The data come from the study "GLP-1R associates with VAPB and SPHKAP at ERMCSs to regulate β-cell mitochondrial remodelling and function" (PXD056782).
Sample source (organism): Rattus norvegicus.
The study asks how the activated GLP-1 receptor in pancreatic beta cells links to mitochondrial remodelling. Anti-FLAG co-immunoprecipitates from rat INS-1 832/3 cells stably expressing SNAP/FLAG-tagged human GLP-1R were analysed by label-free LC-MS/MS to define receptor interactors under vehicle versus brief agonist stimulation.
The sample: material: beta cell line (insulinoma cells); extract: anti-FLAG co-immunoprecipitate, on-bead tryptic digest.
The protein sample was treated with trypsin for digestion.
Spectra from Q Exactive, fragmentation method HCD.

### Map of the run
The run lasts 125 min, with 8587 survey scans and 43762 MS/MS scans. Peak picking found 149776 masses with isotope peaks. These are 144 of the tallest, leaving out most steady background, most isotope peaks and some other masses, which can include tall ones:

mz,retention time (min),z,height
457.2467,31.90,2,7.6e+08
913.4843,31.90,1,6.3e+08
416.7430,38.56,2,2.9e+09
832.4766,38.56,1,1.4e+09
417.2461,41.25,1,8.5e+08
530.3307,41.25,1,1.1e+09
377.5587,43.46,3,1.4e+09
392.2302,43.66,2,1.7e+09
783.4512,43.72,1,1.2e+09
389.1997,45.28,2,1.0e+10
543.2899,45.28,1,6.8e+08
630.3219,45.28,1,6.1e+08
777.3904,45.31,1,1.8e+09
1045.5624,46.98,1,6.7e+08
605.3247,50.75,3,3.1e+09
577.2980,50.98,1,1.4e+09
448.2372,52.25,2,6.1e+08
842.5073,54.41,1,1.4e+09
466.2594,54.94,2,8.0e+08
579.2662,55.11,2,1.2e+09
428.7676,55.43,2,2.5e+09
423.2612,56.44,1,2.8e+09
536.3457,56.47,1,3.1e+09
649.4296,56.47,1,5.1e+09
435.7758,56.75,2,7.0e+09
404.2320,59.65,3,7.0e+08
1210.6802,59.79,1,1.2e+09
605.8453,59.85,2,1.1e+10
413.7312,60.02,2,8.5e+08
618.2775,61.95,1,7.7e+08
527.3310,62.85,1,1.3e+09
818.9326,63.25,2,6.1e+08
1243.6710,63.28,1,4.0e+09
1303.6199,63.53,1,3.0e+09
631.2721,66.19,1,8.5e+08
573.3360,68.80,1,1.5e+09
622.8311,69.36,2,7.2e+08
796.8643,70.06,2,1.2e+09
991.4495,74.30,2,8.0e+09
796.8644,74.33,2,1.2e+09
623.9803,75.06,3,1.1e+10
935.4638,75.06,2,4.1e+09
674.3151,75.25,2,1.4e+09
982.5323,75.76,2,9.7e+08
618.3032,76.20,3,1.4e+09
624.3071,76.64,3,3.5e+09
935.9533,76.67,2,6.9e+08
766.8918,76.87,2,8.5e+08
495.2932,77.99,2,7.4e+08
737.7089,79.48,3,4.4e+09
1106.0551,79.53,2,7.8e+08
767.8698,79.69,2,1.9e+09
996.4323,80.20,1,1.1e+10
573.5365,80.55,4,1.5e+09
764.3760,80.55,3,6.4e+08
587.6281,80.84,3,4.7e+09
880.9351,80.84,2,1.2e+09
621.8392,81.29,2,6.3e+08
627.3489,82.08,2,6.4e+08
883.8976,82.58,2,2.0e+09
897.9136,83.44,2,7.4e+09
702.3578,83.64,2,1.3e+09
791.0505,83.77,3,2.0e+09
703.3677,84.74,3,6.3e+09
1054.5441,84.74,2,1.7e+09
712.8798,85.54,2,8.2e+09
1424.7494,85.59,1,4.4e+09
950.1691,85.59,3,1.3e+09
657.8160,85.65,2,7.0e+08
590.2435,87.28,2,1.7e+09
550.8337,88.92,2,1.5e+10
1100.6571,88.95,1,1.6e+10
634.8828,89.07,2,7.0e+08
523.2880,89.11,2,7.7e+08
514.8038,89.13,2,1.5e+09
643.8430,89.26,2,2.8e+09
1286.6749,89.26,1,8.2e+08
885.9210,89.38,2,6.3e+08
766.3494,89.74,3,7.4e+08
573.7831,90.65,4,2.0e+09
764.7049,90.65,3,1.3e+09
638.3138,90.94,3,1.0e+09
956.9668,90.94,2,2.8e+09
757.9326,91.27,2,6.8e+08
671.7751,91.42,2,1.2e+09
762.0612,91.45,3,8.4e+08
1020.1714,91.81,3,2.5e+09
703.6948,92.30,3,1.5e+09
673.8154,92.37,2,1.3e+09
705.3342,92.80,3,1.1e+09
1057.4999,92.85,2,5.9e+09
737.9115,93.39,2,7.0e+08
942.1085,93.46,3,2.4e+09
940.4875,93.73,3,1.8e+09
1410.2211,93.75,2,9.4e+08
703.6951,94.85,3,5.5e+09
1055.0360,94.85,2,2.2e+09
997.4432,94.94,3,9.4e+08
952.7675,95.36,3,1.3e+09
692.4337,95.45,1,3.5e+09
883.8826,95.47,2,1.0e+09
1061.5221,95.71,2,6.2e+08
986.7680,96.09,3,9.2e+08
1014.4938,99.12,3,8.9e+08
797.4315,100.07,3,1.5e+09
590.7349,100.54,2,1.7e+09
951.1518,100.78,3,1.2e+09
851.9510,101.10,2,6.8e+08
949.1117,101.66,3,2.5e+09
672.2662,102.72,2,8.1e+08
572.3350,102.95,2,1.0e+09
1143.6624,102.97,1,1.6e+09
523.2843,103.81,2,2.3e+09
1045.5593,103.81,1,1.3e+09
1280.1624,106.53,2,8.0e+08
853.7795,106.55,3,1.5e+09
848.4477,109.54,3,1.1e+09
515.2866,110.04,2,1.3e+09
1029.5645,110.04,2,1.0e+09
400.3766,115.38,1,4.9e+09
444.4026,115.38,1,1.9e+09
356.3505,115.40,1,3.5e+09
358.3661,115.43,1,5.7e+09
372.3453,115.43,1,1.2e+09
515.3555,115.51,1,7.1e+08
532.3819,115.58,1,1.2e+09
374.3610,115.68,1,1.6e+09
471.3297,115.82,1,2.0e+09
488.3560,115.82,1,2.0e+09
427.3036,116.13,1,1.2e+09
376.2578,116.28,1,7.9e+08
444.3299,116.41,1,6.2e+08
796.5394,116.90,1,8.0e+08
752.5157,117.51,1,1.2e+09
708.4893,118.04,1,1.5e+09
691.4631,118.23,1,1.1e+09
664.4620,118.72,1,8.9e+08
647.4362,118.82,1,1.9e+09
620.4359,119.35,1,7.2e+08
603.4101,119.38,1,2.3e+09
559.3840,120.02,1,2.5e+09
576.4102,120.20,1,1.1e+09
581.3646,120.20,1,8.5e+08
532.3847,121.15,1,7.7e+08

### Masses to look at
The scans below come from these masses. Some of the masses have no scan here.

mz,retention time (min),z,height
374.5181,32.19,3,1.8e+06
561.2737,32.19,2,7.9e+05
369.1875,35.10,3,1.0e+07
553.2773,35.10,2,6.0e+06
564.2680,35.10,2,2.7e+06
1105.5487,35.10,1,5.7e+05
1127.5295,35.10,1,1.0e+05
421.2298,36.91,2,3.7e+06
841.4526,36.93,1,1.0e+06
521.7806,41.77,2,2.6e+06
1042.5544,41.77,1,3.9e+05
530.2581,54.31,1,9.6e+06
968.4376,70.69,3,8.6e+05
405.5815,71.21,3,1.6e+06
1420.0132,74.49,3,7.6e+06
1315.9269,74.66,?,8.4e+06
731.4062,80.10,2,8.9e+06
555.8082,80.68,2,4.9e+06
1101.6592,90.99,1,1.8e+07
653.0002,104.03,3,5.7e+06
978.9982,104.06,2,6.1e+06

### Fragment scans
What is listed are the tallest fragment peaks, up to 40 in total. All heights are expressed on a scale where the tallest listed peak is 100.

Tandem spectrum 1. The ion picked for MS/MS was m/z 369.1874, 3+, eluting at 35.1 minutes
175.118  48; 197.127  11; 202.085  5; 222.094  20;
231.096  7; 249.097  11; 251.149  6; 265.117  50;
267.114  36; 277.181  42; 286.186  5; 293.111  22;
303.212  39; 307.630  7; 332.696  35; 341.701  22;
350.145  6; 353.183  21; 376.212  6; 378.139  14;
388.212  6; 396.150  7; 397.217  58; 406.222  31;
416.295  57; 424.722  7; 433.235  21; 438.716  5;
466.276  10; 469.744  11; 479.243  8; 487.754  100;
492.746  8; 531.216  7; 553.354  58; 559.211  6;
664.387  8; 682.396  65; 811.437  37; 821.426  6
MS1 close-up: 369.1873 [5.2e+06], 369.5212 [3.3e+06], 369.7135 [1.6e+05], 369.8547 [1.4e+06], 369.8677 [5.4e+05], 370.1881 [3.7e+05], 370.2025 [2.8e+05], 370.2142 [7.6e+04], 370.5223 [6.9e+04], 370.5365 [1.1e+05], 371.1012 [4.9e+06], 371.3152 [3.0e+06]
What each peak is:
- 175.118: y1 +R
- 303.212: y2 +K
- 416.295: y3 +L
- 553.354: y4 +H
- 277.181: y4^2
- 682.396: y5 +E
- 341.701: y5^2
- 811.437: y6 +E
- 406.222: y6^2
- 487.754: y7^2 +Y
- 286.186: y2-NH3
- 664.387: y5-H2O
- 332.696: y5-H2O^2
- 397.217: y6-H2O^2
- 479.243: y7-NH3^2
- 267.114: a2
- 251.149: internal-HL
- 265.117: internal-YE-CO
- 293.111: internal-YE
- 378.139: internal-EEH-H2O
- 396.150: internal-EEH
- 559.211: internal-YEEH
Top candidate: MYEEHLKR
Posterior probability: 99%

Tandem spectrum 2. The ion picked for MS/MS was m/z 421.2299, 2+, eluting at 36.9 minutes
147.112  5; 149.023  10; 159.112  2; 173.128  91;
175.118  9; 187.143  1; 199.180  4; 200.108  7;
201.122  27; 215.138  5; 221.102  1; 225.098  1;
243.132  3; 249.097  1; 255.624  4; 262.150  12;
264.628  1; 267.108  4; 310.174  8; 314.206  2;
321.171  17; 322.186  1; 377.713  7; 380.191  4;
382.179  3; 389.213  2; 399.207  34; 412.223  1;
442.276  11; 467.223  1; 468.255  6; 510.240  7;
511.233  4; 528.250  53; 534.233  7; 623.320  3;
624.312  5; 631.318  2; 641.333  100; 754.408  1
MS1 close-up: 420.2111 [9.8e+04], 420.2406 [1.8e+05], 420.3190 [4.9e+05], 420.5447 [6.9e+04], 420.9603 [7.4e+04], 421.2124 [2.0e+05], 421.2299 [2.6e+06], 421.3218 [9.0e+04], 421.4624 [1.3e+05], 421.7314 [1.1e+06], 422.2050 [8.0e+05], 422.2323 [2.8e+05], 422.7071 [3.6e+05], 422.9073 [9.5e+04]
What each peak is:
- 175.118: y1 +R
- 262.150: y2 +S
- 399.207: y3 +H
- 528.250: y4 +E
- 264.628: y4^2
- 641.333: y5 +L
- 321.171: y5^2
- 377.713: y6^2 +L
- 201.122: b2 +SL
- 314.206: b3 +L
- 382.179: y3-NH3
- 510.240: y4-H2O
- 255.624: y4-H2O^2
- 623.320: y5-H2O
- 624.312: y5-NH3
- 173.128: a2
- 412.223: p-H2O^2
- 215.138: internal-LE-CO
- 225.098: internal-HS
- 243.132: internal-LE
- 249.097: internal-EH-H2O
- 267.108: internal-EH
- 380.191: internal-LEH
- 467.223: internal-LEHS
Top candidate: SLLEHSR
Posterior probability: 99%

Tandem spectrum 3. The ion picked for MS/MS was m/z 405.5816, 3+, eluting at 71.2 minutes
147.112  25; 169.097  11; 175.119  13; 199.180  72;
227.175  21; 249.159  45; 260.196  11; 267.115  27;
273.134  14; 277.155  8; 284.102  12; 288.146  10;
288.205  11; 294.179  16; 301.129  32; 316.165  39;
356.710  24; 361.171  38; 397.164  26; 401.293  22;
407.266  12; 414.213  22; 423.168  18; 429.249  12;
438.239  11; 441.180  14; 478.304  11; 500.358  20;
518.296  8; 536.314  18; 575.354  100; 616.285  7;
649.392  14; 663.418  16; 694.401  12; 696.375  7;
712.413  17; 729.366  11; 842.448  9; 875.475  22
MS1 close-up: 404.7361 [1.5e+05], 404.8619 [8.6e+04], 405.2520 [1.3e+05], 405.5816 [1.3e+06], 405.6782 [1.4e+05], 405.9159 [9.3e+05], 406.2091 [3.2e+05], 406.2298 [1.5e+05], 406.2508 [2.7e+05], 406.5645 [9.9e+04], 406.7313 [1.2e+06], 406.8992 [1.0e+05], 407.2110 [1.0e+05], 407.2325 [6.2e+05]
What each peak is:
- 147.112: y1 +K
- 260.196: y2 +I
- 407.266: y3 +F
- 478.304: y4 +A
- 575.354: y5 +P
- 712.413: y6 +H
- 356.710: y6^2
- 875.475: y7 +Y
- 438.239: y7^2
- 227.175: b2 +IL
- 199.180: a2
- 316.165: internal-PAF
- 414.213: internal-IYH
- 429.249: internal-PAFI
Top candidate: ILIYHPAFIK
Posterior probability: 99%

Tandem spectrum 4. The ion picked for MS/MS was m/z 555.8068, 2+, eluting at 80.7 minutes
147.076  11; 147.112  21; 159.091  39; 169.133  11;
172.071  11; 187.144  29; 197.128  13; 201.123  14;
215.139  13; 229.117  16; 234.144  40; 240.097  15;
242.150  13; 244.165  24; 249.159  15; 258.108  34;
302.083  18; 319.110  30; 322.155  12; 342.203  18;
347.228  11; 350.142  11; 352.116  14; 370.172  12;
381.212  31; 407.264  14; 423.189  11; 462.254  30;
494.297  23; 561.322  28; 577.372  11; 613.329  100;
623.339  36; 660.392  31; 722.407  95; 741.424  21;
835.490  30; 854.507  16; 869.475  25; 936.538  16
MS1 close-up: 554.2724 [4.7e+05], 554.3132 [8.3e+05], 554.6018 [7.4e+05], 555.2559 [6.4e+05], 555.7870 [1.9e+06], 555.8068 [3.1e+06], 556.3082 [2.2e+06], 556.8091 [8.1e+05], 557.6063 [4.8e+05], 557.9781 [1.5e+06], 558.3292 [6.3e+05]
What each peak is:
- 147.112: y1 +K
- 234.144: y2 +S
- 381.212: y3 +F
- 494.297: y4 +I
- 623.339: y5 +E
- 722.407: y6 +V
- 835.490: y7 +I
- 936.538: y8 +T
- 258.108: b3-H2O
- 147.076: a2
- 342.203: internal-IVE
Top candidate: SSTIVEIFSK
Posterior probability: 99%

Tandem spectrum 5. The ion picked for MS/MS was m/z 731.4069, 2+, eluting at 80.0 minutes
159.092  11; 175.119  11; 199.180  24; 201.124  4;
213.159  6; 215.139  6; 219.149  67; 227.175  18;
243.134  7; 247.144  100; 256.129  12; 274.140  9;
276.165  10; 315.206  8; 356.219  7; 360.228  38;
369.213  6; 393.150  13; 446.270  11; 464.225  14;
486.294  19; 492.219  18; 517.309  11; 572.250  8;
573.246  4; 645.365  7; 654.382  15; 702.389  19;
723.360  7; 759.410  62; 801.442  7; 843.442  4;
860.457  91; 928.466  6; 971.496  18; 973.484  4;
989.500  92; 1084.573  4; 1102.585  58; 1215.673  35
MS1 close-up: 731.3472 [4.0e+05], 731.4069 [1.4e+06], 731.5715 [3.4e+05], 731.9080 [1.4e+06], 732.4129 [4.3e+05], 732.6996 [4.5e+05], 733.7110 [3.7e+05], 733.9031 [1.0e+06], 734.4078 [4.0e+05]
What each peak is:
- 175.119: y1 +R
- 276.165: y2 +T
- 446.270: y4 +GI
- 517.309: y5 +A
- 645.365: y6 +Q
- 702.389: y7 +G
- 759.410: y8 +G
- 860.457: y9 +T
- 989.500: y10 +E
- 1102.585: y11 +L
- 1215.673: y12 +L
- 247.144: b2 +FV
- 360.228: b3 +L
- 971.496: y10-H2O
- 1084.573: y11-H2O
- 219.149: a2
- 199.180: internal-LL-CO
- 213.159: internal-VL
- 215.139: internal-IT
- 227.175: internal-LL
- 243.134: internal-LE
- 356.219: internal-LLE
Top candidate: FVLLETGGQAGITR
Posterior probability: 99%

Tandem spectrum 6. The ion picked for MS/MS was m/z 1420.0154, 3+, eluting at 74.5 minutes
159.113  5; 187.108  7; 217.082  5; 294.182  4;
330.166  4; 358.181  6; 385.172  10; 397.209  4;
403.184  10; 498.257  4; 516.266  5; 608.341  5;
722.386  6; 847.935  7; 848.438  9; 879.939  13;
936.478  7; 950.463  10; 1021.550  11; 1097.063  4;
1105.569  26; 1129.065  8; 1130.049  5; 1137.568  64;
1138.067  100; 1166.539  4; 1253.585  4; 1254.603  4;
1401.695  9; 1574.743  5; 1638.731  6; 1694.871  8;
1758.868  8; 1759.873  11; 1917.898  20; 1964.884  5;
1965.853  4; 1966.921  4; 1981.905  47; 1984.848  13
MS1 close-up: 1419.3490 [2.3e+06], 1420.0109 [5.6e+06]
What each peak is: -
Top candidate: no reliable match

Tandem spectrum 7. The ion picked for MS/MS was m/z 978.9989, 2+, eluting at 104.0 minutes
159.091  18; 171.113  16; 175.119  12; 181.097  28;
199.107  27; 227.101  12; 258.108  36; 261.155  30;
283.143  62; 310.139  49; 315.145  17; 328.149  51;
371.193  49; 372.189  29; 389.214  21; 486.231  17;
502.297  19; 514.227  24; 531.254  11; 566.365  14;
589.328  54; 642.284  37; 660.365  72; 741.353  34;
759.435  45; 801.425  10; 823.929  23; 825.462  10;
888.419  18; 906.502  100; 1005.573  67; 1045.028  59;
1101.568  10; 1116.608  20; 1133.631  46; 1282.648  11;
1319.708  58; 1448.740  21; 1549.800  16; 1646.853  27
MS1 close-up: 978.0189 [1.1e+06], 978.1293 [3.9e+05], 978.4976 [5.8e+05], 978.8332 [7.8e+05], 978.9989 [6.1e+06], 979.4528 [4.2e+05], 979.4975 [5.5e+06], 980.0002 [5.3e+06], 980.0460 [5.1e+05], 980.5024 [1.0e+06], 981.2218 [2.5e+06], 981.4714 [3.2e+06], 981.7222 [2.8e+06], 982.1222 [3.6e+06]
What each peak is:
- 261.155: y2 +NK
- 389.214: y3 +Q
- 502.297: y4 +L
- 589.328: y5 +S
- 660.365: y6 +A
- 759.435: y7 +V
- 906.502: y8 +F
- 1005.573: y9 +V
- 1133.631: y10 +Q
- 1319.708: y11 +W
- 1448.740: y12 +E
- 1549.800: y13 +T
- 1646.853: y14 +P
- 823.929: y14^2
- 372.189: y3-NH3
- 1116.608: y10-NH3
- 283.143: a2
- 171.113: internal-VA
- 181.097: internal-PT-H2O
- 199.107: internal-PT
- 310.139: internal-PTE-H2O
- 315.145: internal-WQ
- 328.149: internal-PTE
- 514.227: internal-PTEW
- 642.284: internal-PTEWQ
- 741.353: internal-PTEWQV
- 159.091: imm. W
Top candidate: FYPTEWQVFVASLQNK
Posterior probability: 99%

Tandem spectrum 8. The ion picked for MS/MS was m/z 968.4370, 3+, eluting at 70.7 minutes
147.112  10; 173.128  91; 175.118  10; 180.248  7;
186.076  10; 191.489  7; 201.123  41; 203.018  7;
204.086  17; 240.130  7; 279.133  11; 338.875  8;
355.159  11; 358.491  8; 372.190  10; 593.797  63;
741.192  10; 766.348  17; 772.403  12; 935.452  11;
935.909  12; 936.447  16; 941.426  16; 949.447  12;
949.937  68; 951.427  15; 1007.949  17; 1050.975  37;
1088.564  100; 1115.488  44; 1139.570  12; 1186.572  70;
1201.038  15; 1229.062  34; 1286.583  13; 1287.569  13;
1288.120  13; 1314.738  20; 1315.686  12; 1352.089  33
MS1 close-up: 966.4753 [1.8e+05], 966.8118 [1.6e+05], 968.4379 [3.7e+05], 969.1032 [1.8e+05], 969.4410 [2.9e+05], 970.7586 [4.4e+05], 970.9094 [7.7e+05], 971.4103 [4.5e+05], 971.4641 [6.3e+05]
What each peak is:
- 175.118: y1 +R
- 772.403: y6
- 1186.572: y10
- 593.797: y10^2
- 766.348: y13^2 +TEN(+0.98)
- 949.937: y17^2
- 1050.975: y19^2 +SD
- 1115.488: y20^2 +E
- 1229.062: y23^2 +GGL
- 1286.583: y24^2 +D
- 1352.089: y25^2 +M
- 201.123: b2 +TV
- 941.426: y17-NH3^2
- 173.128: a2
Top candidate: TVMDGGLESDGPNVTEN(+0.98)GLEDESRPQR
Posterior probability: 90%

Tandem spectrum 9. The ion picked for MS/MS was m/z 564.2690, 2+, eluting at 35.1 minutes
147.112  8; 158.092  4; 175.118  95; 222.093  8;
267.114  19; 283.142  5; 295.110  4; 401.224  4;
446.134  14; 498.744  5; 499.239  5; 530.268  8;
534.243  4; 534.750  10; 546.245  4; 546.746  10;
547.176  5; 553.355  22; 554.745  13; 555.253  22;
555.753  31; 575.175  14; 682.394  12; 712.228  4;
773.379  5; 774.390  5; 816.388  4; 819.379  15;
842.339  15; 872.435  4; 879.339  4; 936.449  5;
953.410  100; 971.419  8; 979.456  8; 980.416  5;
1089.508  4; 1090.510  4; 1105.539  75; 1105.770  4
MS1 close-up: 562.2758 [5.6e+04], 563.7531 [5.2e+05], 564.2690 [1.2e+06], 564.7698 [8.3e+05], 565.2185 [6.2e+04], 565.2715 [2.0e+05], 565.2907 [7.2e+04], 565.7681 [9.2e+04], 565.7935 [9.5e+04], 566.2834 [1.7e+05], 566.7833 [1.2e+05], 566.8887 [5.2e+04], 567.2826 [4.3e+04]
Relative to scan 1, this peptide measures about 21.98 Da heavier. Shared peaks include that scan's y1, y4 and y5. Moved by the same mass, divided by the ion's charge: that scan's y7^2 to 498.744.
What each peak is:
- 175.118: y1 +R
- 553.355: y4 +HLK
- 682.394: y5 +E
- 498.744: y7^2 +YE(+21.98)
- 295.110: b2 +MY
- 446.134: b3 +E(+21.98)
- 575.175: b4 +E
- 712.228: b5 +H
- 953.410: b7 +LK
- 158.092: y1-NH3
- 816.388: y6-NH3
- 979.456: y7-NH3
- 267.114: a2
- 555.253: p-H2O^2
- 555.753: p-NH3^2
Top candidate: MYEEHLKR with a sodium ion in place of a proton (+21.982 Da) (unlocalised)
Posterior probability: 90%

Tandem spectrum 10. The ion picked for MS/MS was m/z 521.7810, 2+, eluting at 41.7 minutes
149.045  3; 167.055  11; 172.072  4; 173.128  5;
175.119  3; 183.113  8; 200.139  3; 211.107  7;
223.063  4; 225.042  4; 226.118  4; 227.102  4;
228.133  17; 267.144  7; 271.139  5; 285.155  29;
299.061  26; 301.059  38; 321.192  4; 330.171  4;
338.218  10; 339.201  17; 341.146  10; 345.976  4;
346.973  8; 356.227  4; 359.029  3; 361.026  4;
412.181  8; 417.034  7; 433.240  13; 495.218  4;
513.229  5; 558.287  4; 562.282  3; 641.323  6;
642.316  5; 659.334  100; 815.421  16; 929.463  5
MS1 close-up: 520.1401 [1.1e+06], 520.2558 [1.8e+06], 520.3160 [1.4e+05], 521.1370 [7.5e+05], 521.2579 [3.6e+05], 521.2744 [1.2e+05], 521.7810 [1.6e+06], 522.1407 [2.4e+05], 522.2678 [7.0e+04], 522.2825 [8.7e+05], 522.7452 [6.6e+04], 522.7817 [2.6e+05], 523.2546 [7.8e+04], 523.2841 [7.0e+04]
What each peak is:
- 433.240: y4
- 562.282: y5 +E
- 659.334: y6 +P
- 330.171: y6^2
- 815.421: y8 +GV
- 929.463: y9 +N
- 228.133: b2 +LN
- 285.155: b3 +G
- 641.323: y6-H2O
- 211.107: b2-NH3
- 267.144: b3-H2O
- 200.139: a2
- 172.072: internal-NG
- 227.102: internal-PE
- 271.139: internal-NGV
- 341.146: internal-PEN
- 412.181: internal-PENA
- 513.229: internal-PENAT
Top candidate: LNGVPENATK
Posterior probability: 99%

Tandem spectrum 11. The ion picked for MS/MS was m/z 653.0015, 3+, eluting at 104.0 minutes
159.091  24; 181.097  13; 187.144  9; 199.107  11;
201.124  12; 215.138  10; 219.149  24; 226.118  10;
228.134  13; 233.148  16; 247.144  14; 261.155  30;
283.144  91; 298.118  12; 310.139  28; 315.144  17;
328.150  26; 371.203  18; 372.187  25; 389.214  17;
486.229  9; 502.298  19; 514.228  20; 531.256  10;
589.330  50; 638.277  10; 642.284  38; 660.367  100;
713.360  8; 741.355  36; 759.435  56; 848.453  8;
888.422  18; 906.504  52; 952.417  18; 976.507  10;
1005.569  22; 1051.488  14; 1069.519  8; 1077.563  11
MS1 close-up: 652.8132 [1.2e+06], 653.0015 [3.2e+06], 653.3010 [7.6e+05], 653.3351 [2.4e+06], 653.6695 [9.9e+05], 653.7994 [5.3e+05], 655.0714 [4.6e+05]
Same neutral mass as scan 7, in a different charge state and at about the same time. The peaks in common include scan 7's y2, y3, y4, y5, y6, y7, y8 and y9.
What each peak is:
- 261.155: y2 +NK
- 389.214: y3 +Q
- 502.298: y4 +L
- 589.330: y5 +S
- 660.367: y6 +A
- 759.435: y7 +V
- 906.504: y8 +F
- 1005.569: y9 +V
- 638.277: b5
- 952.417: b7 +WQ
- 1051.488: b8 +V
- 371.203: y3-H2O
- 372.187: y3-NH3
- 283.144: a2
- 181.097: internal-PT-H2O
- 199.107: internal-PT
- 201.124: internal-SL
- 219.149: internal-VF-CO
- 228.134: internal-QV
- 247.144: internal-VF
- 310.139: internal-PTE-H2O
- 315.144: internal-WQ
- 328.150: internal-PTE
- 514.228: internal-PTEW
- 642.284: internal-PTEWQ
- 741.355: internal-PTEWQV
- 159.091: imm. W
Top candidate: FYPTEWQVFVASLQNK
Posterior probability: 99%

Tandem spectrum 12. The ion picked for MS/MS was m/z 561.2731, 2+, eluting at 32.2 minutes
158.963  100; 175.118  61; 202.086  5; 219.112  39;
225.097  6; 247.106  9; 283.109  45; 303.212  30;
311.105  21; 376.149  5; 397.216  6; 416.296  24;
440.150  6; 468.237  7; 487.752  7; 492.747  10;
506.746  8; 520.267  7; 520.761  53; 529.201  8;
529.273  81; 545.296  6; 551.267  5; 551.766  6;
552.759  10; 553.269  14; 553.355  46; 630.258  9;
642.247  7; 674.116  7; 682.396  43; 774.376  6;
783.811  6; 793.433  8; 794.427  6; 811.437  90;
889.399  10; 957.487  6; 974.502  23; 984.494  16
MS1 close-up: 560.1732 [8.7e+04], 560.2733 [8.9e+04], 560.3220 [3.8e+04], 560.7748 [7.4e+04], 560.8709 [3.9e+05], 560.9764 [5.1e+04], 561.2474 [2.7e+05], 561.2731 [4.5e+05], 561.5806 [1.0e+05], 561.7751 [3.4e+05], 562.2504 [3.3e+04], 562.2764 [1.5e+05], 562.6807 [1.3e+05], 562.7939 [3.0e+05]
Relative to scan 1, the neutral mass is about 15.99 Da heavier. The peaks in common include that scan's y1, y2, y3, y4, y5, y6 and y7^2.
What each peak is:
- 175.118: y1 +R
- 303.212: y2 +K
- 416.296: y3 +L
- 553.355: y4 +H
- 682.396: y5 +E
- 811.437: y6 +E
- 974.502: y7 +Y
- 487.752: y7^2
- 311.105: b2 +M(+15.99)Y
- 440.150: b3 +E
- 793.433: y6-H2O
- 397.216: y6-H2O^2
- 247.106: b2-CH4SO
- 376.149: b3-CH4SO
- 642.247: b5-CH4SO
- 283.109: a2
- 529.273: p-CH4SO^2
- 552.759: p-NH3^2
Top candidate: M(+15.99)YEEHLKR
Posterior probability: 99%

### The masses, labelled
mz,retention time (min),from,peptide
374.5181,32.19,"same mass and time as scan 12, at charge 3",M(+15.99)YEEHLKR
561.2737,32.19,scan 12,M(+15.99)YEEHLKR
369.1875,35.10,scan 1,MYEEHLKR
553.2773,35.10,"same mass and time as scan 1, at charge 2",MYEEHLKR
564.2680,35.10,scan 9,"MYEEHLKR, carrying a sodium ion in place of a proton (+21.982 Da) at an undetermined site"
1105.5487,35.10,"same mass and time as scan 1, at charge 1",MYEEHLKR
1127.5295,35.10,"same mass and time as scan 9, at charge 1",MYEEHLKR with a sodium ion in place of a proton (+21.982 Da) (unlocalised)
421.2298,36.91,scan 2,SLLEHSR
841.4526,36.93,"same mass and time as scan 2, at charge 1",SLLEHSR
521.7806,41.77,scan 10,LNGVPENATK
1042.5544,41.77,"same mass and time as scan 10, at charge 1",LNGVPENATK
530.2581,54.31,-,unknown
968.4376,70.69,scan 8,TVMDGGLESDGPNVTEN(+0.98)GLEDESRPQR
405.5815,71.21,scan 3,ILIYHPAFIK
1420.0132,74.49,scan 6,unknown
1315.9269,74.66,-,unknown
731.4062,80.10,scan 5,FVLLETGGQAGITR
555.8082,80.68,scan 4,SSTIVEIFSK
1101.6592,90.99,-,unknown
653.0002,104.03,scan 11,FYPTEWQVFVASLQNK
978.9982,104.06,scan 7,FYPTEWQVFVASLQNK